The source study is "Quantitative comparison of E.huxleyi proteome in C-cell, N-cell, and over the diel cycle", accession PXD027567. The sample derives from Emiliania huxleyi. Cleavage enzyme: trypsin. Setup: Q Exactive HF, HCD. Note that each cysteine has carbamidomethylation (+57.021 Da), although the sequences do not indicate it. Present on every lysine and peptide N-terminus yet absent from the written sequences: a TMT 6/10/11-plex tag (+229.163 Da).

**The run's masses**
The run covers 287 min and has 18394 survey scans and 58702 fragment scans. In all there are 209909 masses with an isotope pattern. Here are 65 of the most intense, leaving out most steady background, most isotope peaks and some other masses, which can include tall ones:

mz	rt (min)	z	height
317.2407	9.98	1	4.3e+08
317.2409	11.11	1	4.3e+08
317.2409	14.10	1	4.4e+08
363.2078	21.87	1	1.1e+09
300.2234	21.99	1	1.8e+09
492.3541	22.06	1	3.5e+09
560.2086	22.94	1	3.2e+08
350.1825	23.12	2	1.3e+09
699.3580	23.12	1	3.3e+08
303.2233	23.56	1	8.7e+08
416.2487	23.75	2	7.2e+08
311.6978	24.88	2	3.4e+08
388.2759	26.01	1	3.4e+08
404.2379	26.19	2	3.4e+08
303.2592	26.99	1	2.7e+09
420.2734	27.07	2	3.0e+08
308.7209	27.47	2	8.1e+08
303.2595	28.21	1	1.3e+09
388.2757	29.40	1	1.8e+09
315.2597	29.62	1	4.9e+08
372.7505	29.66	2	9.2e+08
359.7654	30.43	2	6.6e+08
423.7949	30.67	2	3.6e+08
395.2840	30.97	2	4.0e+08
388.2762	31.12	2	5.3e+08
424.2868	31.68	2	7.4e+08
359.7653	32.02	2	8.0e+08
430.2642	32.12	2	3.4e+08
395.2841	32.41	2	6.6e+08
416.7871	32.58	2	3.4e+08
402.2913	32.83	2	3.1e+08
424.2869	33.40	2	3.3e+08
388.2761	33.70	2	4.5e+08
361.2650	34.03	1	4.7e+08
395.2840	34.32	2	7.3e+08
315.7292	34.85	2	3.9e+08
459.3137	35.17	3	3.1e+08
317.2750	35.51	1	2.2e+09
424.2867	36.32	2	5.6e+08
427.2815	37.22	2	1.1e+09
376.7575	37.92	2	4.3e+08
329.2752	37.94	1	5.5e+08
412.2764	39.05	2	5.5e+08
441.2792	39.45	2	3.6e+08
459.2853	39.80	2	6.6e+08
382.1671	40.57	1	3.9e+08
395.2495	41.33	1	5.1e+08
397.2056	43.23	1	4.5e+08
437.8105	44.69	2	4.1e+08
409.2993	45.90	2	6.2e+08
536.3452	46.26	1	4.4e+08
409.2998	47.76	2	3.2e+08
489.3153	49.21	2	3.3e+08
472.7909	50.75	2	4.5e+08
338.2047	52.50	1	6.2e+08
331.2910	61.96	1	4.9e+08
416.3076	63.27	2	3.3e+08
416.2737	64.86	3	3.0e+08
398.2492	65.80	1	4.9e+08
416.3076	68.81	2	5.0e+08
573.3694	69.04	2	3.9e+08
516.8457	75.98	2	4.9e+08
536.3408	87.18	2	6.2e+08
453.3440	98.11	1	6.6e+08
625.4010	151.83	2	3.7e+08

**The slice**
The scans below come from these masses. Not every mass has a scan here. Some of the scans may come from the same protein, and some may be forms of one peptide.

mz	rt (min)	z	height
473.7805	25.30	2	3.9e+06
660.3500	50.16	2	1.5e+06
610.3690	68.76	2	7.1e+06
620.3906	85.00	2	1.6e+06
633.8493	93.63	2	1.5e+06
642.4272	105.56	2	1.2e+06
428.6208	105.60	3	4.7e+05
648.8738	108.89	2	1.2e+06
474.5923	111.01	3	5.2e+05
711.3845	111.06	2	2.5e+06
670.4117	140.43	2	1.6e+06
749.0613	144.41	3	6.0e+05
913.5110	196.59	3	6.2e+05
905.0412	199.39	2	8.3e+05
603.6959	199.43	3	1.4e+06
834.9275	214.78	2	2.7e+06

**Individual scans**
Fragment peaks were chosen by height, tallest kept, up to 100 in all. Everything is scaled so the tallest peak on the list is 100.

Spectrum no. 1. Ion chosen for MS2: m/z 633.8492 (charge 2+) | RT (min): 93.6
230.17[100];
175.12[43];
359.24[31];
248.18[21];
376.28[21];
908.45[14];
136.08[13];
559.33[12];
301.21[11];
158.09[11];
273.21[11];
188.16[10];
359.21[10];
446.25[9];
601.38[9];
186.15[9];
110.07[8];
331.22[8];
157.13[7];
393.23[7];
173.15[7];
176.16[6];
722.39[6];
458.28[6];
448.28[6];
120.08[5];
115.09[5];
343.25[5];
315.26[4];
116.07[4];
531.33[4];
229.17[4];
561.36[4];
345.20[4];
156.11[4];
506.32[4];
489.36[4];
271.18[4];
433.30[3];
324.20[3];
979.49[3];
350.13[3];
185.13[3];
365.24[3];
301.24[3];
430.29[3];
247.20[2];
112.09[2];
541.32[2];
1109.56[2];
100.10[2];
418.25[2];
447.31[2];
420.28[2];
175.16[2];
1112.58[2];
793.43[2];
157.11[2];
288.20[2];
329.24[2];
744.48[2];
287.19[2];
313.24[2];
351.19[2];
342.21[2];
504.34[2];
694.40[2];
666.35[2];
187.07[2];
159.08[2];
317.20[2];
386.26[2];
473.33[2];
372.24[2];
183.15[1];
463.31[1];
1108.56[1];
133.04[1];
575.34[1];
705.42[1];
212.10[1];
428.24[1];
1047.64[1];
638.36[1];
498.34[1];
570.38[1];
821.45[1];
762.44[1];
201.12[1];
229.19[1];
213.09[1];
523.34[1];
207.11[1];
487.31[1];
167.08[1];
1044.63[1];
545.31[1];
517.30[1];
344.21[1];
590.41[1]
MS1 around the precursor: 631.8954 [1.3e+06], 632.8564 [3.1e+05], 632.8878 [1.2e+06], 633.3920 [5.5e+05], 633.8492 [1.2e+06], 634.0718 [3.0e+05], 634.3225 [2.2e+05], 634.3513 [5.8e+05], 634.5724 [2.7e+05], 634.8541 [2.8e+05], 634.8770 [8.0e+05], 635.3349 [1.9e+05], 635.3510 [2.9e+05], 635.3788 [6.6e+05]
Call: ESLYADAIR, probability 0.99
Labelled peaks:
175.12,y1 +R
288.20,y2 +I
359.24,y3 +A
545.31,y5 +AD
821.45,y7 +LY
359.21,b1 +E
446.25,b2 +S
559.33,b3 +L
722.39,b4 +Y
793.43,b5 +A
908.45,b6 +D
979.49,b7 +A
157.11,y1-H2O
158.09,y1-NH3
271.18,y2-NH3
342.21,y3-NH3
428.24,b2-H2O
541.32,b3-H2O
331.22,a1
418.25,a2
531.33,a3
694.40,a4
350.13,internal-YAD
112.09,immonium R-NH3
136.08,immonium Y
230.17,tag ion

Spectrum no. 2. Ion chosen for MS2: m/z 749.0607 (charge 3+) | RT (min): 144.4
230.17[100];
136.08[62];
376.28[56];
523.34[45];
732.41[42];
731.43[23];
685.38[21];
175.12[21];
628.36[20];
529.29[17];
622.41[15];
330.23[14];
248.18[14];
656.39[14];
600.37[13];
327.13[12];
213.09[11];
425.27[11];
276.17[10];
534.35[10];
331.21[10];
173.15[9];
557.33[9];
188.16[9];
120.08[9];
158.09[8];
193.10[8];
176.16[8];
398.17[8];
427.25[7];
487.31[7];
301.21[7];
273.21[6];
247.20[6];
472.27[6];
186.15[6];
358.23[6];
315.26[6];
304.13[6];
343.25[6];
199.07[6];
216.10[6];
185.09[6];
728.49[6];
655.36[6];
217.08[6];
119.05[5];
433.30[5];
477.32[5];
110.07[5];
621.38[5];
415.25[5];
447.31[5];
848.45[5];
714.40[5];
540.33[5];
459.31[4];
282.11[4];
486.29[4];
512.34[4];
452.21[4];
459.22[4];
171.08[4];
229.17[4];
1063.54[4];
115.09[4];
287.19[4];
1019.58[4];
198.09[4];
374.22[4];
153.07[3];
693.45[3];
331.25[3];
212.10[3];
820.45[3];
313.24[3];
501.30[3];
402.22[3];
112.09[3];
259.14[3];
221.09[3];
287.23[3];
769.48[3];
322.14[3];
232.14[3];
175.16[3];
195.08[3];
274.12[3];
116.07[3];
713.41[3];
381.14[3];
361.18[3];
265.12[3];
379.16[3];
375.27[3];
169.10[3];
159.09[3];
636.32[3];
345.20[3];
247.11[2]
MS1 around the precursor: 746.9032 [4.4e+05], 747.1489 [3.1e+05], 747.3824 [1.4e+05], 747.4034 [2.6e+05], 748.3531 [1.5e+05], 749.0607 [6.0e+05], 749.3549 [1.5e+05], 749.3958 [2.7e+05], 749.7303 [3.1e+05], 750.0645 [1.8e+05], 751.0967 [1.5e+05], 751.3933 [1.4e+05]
Call: GANGVGYTNYPDNAVFK, probability 0.99
Labelled peaks:
376.28,y1 +K
523.34,y2 +F
622.41,y3 +V
693.45,y4 +A
1019.58,y7 +PDN
287.19,b1 +G
358.23,b2 +A
472.27,b3 +N
529.29,b4 +G
628.36,b5 +V
685.38,b6 +G
848.45,b7 +Y
1063.54,b9 +TN
330.23,a2
501.30,a4
600.37,a5
820.45,a7
304.13,internal-GYT-H2O
322.14,internal-GYT
327.13,internal-PDN
379.16,internal-YTN
398.17,internal-PDNA
120.08,immonium F
136.08,immonium Y
230.17,tag ion
Another precursor seems to contribute: ANAAVIPALAK/2 at m/z 748.98, with b2 415.25, y2 447.31, b3 486.29, b4 557.33, b5 656.39, y5 728.49, b6 769.48

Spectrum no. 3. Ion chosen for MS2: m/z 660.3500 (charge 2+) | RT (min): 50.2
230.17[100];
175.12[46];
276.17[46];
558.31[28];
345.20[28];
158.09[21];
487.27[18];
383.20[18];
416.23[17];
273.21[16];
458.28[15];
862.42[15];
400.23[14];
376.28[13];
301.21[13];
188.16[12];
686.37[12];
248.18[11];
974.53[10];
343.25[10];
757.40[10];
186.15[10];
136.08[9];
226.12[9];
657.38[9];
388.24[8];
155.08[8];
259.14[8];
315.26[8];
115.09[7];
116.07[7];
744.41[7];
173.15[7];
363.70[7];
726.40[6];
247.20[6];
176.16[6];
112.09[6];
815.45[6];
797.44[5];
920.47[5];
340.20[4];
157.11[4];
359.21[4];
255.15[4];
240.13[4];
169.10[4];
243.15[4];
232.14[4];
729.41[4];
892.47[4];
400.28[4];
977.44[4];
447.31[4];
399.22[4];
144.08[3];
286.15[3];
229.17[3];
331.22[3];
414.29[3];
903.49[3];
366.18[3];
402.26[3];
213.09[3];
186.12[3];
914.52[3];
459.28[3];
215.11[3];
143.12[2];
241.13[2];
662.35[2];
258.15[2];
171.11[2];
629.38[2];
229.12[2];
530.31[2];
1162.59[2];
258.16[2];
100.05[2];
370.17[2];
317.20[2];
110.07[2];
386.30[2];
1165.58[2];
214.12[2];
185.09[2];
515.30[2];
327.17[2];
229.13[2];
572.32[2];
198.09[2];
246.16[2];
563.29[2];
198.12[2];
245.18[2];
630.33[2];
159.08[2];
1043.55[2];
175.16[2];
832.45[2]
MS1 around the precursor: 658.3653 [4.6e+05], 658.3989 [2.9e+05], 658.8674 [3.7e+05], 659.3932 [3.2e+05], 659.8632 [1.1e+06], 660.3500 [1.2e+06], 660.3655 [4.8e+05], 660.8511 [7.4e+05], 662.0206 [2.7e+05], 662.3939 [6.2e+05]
Call: LDGGNAYPGAR, probability 0.99
Labelled peaks:
175.12,y1 +R
246.16,y2 +A
400.23,y4 +PG
563.29,y5 +Y
862.42,y9
977.44,y10 +D
343.25,b1 +L
458.28,b2 +D
515.30,b3 +G
572.32,b4 +G
686.37,b5 +N
757.40,b6 +A
920.47,b7 +Y
157.11,y1-H2O
158.09,y1-NH3
229.13,y2-NH3
286.15,y3-NH3
383.20,y4-NH3
366.18,y7-NH3++
315.26,a1
729.41,a6
892.47,a7
226.12,internal-PGA
112.09,immonium R-NH3
136.08,immonium Y
230.17,tag ion
Another precursor seems to contribute: DAAAVSAVETR/2 at m/z 659.86, with y2 276.17, b2 416.23, b3 487.27, b4 558.31, b5 657.38, y6 662.35, b6 744.41, b7 815.45, y8 832.45, y9 903.49, b8 914.52, y10 974.53, b9 1043.55

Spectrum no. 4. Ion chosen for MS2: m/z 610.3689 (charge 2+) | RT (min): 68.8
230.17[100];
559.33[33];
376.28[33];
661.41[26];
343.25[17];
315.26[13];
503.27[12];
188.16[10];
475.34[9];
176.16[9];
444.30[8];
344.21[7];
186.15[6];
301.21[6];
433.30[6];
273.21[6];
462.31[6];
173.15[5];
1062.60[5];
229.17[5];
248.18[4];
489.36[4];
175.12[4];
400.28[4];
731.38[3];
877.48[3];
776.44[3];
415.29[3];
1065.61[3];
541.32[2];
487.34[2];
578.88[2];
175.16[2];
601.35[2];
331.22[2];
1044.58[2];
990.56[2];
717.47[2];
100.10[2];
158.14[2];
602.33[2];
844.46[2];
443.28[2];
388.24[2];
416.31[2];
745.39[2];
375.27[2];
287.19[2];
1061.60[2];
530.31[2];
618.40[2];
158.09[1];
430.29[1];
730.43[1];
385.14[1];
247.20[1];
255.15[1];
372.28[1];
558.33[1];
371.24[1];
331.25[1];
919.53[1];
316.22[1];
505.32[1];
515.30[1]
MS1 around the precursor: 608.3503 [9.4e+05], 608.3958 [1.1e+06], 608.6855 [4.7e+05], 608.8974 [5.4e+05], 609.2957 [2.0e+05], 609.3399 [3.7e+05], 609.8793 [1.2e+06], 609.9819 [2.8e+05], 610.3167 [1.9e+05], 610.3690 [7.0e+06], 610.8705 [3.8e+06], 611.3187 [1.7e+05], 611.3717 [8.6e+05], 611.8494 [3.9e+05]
Call: ASDVELK, probability 0.85
Labelled peaks:
376.28,y1 +K
489.36,y2 +L
618.40,y3 +E
717.47,y4 +V
919.53,y6 +SD
301.21,b1 +A
388.24,b2 +S
503.27,b3 +D
602.33,b4 +V
731.38,b5 +E
844.46,b6 +L
273.21,a1
230.17,tag ion

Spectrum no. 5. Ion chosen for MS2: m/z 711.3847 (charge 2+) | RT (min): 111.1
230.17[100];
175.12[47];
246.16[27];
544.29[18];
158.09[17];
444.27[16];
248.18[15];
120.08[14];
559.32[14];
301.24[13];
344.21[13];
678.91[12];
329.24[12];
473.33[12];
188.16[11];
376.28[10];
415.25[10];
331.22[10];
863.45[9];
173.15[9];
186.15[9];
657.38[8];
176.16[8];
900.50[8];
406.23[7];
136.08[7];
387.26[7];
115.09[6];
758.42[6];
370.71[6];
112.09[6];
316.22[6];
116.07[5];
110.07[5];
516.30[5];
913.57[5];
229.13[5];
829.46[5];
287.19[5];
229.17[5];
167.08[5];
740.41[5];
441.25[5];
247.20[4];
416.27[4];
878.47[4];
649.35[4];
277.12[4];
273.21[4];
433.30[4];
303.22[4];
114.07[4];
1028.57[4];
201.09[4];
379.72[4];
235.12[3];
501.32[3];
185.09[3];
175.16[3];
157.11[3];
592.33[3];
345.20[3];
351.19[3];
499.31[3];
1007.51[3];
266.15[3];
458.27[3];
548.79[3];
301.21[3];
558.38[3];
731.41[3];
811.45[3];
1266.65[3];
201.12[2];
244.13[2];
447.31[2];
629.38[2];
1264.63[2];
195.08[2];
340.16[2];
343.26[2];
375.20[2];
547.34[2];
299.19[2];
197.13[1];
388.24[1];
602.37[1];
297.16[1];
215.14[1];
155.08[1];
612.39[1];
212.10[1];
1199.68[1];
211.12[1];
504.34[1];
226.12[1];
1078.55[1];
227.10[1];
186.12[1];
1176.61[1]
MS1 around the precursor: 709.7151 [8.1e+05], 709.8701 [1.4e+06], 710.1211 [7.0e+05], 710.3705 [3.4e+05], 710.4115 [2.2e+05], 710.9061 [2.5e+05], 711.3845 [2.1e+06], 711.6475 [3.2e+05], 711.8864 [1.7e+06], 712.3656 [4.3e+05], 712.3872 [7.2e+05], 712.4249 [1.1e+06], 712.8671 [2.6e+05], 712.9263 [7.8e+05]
Call: NAEITAAFEAR, probability 0.99
Labelled peaks:
175.12,y1 +R
246.16,y2 +A
375.20,y3 +E
297.16,y5++ +AF
878.47,y8 +ITA
1007.51,y9 +E
1078.55,y10 +A
344.21,b1 +N
415.25,b2 +A
544.29,b3 +E
657.38,b4 +I
758.42,b5 +T
829.46,b6 +A
900.50,b7 +A
1176.61,b9 +FE
157.11,y1-H2O
158.09,y1-NH3
229.13,y2-NH3
740.41,b5-H2O
811.45,b6-H2O
316.22,a1
387.26,a2
516.30,a3
629.38,a4
226.12,internal-TAA-H2O
244.13,internal-TAA
112.09,immonium R-NH3
120.08,immonium F
230.17,tag ion

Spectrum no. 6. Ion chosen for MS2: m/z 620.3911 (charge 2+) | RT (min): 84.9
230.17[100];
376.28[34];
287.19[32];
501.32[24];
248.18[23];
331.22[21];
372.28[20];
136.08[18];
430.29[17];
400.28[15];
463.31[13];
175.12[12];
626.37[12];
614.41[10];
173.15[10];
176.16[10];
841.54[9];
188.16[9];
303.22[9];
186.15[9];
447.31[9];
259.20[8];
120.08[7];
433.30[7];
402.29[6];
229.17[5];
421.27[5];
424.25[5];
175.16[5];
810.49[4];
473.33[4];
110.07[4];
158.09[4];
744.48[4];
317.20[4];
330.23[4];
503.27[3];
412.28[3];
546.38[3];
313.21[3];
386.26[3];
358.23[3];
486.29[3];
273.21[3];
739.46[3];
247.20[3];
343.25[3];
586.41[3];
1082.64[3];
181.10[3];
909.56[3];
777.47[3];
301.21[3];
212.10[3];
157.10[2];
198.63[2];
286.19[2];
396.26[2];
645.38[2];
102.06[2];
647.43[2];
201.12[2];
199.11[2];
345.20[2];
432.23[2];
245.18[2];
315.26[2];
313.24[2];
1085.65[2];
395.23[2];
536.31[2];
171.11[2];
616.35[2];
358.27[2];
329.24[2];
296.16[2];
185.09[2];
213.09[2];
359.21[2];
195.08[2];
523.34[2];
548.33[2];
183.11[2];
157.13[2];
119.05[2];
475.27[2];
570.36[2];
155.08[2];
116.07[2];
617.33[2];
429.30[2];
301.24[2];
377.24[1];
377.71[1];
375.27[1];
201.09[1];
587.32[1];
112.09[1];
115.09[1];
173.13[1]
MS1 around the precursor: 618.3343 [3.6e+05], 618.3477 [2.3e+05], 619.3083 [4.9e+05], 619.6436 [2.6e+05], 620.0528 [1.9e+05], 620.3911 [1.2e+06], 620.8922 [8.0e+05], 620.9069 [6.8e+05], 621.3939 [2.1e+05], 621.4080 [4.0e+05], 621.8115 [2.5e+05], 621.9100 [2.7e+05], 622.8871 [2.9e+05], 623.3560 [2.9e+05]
Call: TVAIYSK, probability 0.99
Labelled peaks:
376.28,y1 +K
463.31,y2 +S
626.37,y3 +Y
739.46,y4 +I
810.49,y5 +A
909.56,y6 +V
331.22,b1 +T
430.29,b2 +V
501.32,b3 +A
614.41,b4 +I
777.47,b5 +Y
358.27,y1-H2O
412.28,b2-H2O
303.22,a1
402.29,a2
473.33,a3
586.41,a4
136.08,immonium Y
230.17,tag ion

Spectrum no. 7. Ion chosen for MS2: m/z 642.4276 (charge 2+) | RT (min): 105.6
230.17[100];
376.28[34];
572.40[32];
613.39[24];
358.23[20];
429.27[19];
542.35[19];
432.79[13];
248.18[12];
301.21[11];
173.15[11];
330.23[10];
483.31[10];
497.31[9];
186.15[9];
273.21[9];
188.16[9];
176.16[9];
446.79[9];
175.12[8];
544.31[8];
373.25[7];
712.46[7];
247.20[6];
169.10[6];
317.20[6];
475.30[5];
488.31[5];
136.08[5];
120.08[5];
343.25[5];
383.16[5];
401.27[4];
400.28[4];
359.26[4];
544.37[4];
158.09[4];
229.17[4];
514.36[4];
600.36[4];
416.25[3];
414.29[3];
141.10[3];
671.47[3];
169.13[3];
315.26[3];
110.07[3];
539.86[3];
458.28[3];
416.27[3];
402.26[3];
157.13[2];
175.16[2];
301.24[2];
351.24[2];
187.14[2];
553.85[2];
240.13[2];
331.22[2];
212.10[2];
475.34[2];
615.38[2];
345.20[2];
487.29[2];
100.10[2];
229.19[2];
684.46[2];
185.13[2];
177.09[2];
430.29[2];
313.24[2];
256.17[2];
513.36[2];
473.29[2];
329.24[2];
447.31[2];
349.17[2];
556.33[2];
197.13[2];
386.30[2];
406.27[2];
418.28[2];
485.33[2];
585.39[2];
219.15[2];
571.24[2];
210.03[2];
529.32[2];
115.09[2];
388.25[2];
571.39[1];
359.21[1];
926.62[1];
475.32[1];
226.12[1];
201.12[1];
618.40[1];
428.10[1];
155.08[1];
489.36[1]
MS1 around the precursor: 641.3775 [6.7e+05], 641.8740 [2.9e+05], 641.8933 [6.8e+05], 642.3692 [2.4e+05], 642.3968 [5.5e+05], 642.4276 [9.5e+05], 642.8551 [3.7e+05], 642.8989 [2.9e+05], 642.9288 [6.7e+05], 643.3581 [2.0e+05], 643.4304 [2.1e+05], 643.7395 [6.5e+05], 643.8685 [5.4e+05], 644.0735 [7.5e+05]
Call: QALAVPVK, probability 0.99
Labelled peaks:
376.28,y1 +K
475.34,y2 +V
572.40,y3 +P
671.47,y4 +V
926.62,y7 +ALA
358.23,b1 +Q
429.27,b2 +A
542.35,b3 +L
613.39,b4 +A
712.46,b5 +V
330.23,a1
401.27,a2
514.36,a3
585.39,a4
684.46,a5
256.17,internal-ALA
230.17,tag ion

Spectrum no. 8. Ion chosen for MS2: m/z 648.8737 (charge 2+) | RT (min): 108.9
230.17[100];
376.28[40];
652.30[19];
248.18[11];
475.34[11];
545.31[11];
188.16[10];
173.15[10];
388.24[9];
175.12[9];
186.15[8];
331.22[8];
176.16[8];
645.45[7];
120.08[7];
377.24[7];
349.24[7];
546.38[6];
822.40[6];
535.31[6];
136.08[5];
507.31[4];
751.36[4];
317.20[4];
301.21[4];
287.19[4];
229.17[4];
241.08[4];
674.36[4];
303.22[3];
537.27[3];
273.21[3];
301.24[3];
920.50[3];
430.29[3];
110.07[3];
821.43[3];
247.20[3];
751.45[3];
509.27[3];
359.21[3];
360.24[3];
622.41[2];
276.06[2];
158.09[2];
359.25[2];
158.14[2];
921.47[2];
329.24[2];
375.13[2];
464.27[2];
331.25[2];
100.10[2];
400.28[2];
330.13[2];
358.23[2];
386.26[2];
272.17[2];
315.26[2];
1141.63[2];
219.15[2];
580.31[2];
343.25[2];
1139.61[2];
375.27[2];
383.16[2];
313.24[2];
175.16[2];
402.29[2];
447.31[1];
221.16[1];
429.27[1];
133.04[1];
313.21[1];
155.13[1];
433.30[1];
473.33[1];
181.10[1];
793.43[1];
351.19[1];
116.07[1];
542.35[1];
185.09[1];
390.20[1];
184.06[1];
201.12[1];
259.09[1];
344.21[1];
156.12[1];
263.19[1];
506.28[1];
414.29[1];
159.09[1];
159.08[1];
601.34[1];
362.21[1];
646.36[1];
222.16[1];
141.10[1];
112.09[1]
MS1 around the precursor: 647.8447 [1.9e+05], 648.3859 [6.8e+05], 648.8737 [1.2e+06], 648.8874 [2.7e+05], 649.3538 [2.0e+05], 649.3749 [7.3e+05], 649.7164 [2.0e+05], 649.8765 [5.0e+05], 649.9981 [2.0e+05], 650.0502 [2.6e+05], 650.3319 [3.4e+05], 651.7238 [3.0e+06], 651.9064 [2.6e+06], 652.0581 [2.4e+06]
Call: FCDVAVK, probability 0.99
Labelled peaks:
376.28,y1 +K
475.34,y2 +V
546.38,y3 +A
645.45,y4 +V
920.50,y6 +CD
377.24,b1 +F
537.27,b2 +C
652.30,b3 +D
751.36,b4 +V
822.40,b5 +A
921.47,b6 +V
359.25,y1-NH3
349.24,a1
509.27,a2
375.13,internal-CDV
120.08,immonium F
133.04,immonium C(cam)
230.17,tag ion

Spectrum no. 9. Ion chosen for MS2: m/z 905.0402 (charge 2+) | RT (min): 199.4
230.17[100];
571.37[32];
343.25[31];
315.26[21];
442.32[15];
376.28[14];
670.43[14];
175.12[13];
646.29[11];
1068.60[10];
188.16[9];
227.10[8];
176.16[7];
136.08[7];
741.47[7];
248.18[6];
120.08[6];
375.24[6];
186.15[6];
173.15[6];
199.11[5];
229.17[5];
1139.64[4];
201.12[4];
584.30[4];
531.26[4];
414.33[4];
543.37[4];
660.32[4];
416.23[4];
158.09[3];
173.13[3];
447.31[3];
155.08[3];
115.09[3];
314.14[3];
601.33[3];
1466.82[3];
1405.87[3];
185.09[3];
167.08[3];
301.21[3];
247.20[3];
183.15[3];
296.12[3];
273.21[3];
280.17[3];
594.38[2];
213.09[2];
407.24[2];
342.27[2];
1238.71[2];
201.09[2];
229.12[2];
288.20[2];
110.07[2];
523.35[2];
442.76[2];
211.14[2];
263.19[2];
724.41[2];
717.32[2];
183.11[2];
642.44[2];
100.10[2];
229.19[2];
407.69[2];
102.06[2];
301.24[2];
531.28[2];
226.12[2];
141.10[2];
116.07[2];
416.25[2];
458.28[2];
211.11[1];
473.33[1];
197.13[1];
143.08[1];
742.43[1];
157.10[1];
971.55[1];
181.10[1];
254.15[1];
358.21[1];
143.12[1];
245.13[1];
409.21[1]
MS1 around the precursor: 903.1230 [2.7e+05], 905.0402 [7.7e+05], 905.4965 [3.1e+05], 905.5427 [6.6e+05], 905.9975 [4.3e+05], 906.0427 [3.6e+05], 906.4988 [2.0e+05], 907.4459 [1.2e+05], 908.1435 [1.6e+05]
Call: IVEVAPSIGLPESLR, probability 0.99
Labelled peaks:
175.12,y1 +R
288.20,y2 +L
375.24,y3 +S
601.33,y5 +PE
971.55,y9
1068.60,y10 +P
1139.64,y11 +A
1238.71,y12 +V
1466.82,y14 +VE
343.25,b1 +I
442.32,b2 +V
571.37,b3 +E
670.43,b4 +V
741.47,b5 +A
158.09,y1-NH3
358.21,y3-NH3
584.30,y5-NH3
315.26,a1
414.33,a2
543.37,a3
642.44,a4
296.12,internal-PES-H2O
314.14,internal-PES
102.06,immonium E
230.17,tag ion

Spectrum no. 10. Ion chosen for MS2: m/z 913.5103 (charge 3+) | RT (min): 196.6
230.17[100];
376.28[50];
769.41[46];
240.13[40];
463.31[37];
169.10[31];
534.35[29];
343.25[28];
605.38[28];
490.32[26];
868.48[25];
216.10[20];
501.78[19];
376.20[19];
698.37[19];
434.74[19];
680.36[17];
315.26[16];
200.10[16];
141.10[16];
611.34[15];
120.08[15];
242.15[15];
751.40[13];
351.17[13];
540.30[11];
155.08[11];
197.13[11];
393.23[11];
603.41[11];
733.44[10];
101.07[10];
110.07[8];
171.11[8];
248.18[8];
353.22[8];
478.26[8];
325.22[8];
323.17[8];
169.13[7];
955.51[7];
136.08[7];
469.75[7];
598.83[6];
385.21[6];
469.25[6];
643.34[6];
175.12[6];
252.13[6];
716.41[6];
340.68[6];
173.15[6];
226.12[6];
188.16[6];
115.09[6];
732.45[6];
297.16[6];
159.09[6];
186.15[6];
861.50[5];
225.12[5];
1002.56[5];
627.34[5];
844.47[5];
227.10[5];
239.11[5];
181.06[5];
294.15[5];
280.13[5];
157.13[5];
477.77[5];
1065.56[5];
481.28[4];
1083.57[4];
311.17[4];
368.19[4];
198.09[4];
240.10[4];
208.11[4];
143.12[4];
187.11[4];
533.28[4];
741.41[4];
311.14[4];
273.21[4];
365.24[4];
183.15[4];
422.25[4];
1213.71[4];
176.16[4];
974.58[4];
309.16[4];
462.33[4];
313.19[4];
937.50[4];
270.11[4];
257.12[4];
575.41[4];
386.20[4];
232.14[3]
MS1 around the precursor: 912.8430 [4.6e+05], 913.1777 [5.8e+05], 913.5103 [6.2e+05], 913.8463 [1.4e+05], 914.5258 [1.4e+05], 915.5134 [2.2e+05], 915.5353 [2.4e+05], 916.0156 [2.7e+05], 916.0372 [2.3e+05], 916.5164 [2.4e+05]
Call: YFASAVSQLGAAQPAALQQAASK as its M+2 isotope, probability 0.98
Labelled peaks:
376.28,y1 +K
463.31,y2 +S
534.35,y3 +A
605.38,y4 +A
733.44,y5 +Q
861.50,y6 +Q
974.58,y7 +L
1213.71,y10 +PAA
393.23,b1 +Y
540.30,b2 +F
611.34,b3 +A
698.37,b4 +S
769.41,b5 +A
868.48,b6 +V
955.51,b7 +S
1083.57,b8 +Q
716.41,y5-NH3
844.47,y6-NH3
422.25,y6-H2O++
680.36,b4-H2O
751.40,b5-H2O
937.50,b7-H2O
1065.56,b8-H2O
365.24,a1
741.41,a5
200.10,internal-GAA
240.13,internal-PAA
242.15,internal-LGA
297.16,internal-AQP
313.19,internal-ALQ
353.22,internal-PAAL
368.19,internal-AAQP
386.20,internal-AVSQ
481.28,internal-PAALQ
101.07,immonium Q
120.08,immonium F
136.08,immonium Y
230.17,tag ion

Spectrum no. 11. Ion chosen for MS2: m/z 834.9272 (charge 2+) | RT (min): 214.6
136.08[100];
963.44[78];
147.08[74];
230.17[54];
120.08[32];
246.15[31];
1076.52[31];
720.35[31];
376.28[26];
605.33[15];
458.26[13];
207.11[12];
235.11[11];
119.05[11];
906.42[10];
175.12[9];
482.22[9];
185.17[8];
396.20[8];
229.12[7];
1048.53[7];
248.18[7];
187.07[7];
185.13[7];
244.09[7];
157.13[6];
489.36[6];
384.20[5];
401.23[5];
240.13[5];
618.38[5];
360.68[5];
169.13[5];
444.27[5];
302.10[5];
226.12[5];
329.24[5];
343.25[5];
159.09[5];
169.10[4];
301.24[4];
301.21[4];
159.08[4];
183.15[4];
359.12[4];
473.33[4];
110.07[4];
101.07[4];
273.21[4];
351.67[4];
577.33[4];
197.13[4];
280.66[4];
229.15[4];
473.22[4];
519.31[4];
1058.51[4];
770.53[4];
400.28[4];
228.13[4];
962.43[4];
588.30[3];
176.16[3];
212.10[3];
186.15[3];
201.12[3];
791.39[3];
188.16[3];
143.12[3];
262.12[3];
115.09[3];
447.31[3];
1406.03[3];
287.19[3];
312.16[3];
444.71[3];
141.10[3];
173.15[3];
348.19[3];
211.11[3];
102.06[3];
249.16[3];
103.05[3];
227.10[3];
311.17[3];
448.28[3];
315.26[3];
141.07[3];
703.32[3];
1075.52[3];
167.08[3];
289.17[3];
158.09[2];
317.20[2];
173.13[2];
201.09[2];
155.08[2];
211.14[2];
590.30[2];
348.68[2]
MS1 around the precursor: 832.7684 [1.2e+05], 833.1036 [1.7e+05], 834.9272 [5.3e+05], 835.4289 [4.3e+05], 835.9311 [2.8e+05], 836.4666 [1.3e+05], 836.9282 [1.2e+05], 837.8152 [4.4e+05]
Call: unassigned

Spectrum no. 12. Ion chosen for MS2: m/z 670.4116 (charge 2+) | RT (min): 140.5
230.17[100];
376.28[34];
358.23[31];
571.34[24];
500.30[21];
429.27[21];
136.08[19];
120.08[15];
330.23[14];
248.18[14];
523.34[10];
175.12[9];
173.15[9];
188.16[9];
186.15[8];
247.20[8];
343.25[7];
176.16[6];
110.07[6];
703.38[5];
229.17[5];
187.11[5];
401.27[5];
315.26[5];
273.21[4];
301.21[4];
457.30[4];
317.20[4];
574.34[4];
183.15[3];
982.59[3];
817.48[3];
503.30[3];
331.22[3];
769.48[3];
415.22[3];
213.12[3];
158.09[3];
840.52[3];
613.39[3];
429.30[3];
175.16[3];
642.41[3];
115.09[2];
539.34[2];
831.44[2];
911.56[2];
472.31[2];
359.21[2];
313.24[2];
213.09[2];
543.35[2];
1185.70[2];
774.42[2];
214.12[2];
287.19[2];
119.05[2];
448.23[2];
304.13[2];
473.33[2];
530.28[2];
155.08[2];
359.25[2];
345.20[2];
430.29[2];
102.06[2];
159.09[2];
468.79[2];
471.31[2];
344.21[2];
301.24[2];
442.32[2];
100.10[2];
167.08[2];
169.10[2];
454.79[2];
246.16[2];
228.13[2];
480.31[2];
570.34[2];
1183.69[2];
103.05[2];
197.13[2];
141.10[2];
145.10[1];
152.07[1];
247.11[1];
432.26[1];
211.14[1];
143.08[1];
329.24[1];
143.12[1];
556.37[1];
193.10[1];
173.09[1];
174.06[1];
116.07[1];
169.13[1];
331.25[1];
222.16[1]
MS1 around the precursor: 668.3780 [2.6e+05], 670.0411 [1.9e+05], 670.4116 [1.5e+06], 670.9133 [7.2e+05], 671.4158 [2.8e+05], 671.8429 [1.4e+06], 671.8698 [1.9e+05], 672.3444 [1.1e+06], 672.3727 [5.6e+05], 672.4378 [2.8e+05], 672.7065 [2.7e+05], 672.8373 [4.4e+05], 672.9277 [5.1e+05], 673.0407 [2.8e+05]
Call: QAAAVFFK, probability 0.99
Labelled peaks:
376.28,y1 +K
523.34,y2 +F
769.48,y4 +VF
840.52,y5 +A
911.56,y6 +A
982.59,y7 +A
358.23,b1 +Q
429.27,b2 +A
500.30,b3 +A
571.34,b4 +A
817.48,b6 +VF
359.25,y1-NH3
330.23,a1
401.27,a2
472.31,a3
543.35,a4
214.12,internal-AAA
120.08,immonium F
230.17,tag ion

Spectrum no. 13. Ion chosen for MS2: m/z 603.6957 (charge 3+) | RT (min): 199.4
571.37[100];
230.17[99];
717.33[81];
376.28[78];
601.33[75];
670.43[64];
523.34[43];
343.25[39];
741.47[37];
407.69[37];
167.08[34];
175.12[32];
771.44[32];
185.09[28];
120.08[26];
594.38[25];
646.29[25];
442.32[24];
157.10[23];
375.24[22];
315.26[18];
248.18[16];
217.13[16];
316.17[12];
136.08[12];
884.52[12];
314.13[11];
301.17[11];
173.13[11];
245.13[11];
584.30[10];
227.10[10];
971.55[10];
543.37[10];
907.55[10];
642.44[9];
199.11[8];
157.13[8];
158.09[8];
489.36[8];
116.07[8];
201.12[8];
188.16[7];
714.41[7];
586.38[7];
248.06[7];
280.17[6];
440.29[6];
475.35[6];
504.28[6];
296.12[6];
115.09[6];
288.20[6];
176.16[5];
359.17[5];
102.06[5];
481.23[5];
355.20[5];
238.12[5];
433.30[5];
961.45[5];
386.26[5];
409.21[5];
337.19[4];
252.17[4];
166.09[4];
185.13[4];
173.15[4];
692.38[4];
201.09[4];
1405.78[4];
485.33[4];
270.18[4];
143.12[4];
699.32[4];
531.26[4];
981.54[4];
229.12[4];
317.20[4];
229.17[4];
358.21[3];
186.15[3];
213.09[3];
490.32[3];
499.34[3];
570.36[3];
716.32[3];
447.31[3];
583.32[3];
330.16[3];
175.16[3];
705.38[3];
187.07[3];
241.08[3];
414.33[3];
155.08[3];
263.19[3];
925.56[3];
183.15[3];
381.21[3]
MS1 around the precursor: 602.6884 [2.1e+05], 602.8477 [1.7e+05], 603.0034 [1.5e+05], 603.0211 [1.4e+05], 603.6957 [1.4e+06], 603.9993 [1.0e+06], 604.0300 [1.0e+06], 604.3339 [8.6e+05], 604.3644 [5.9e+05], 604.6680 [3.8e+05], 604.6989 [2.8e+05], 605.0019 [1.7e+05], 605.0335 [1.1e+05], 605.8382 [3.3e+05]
The same neutral mass as scan 9, in a different charge state and at about the same time. The peaks in common include scan 9's b3, b4, b5, y1, y2, y3, y5 and y9.
Call: IVEVAPSIGLPESLR, probability 0.99
Labelled peaks:
175.12,y1 +R
288.20,y2 +L
375.24,y3 +S
504.28,y4 +E
601.33,y5 +P
301.17,y5++
714.41,y6 +L
771.44,y7 +G
884.52,y8 +I
971.55,y9 +S
343.25,b1 +I
442.32,b2 +V
571.37,b3 +E
670.43,b4 +V
741.47,b5 +A
925.56,b7 +PS
158.09,y1-NH3
358.21,y3-NH3
583.32,y5-H2O
584.30,y5-NH3
907.55,b7-H2O
315.26,a1
414.33,a2
543.37,a3
642.44,a4
296.12,internal-PES-H2O
314.13,internal-PES
355.20,internal-VAPS
102.06,immonium E
230.17,tag ion

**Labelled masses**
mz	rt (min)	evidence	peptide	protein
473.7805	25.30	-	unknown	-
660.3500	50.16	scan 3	LDGGNAYPGAR	PYC1
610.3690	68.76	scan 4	ASDVELK	Anaphase-promoting complex subunit 4 WD40 domain-containing protein (A0A7S3TH95)
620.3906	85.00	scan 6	TVAIYSK	PYC1
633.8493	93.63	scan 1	ESLYADAIR	PYC1
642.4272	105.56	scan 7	QALAVPVK	Anaphase-promoting complex subunit 4 WD40 domain-containing protein (A0A7S3TH95)
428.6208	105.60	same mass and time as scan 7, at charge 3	QALAVPVK	Anaphase-promoting complex subunit 4 WD40 domain-containing protein (A0A7S3TH95)
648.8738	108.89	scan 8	FCDVAVK	PYC1
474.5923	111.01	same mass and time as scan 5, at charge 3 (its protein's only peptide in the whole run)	NAEITAAFEAR	Uncharacterized protein (R1DTH1) (rests on one peptide)
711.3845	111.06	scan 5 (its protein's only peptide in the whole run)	NAEITAAFEAR	Uncharacterized protein (R1DTH1) (rests on one peptide)
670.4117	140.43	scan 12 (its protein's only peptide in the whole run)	QAAAVFFK	Importin N-terminal domain-containing protein (R1CH18) (rests on one peptide)
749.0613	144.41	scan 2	GANGVGYTNYPDNAVFK	PYC1
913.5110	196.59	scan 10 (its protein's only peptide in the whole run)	YFASAVSQLGAAQPAALQQAASK as its M+2 isotope	Importin N-terminal domain-containing protein (R1CH18) (rests on one peptide)
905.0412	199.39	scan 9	IVEVAPSIGLPESLR	PYC1
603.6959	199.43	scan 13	IVEVAPSIGLPESLR	PYC1
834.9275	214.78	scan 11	unknown	-

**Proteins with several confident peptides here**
- Scans 1, 2, 3, 6, 8, 9 and 13: 6 peptides of Pyruvate carboxylase (PYC1, R1DFR1). These scans cover residues 102-108, 310-333, 443-453 and 618-641 of its 1128 residues.
- Scans 4 and 7: 2 peptides of Anaphase-promoting complex subunit 4 WD40 domain-containing protein (EHUX00137_LOCUS38269, A0A7S3TH95). These scans cover residues 57-63 and 284-291 of its 330 residues.
- Scans 10 and 12: 2 peptides of Importin N-terminal domain-containing protein (EMIHUDRAFT_116832, R1CH18). These scans cover residues 172-179 and 991-1013 of its 1029 residues.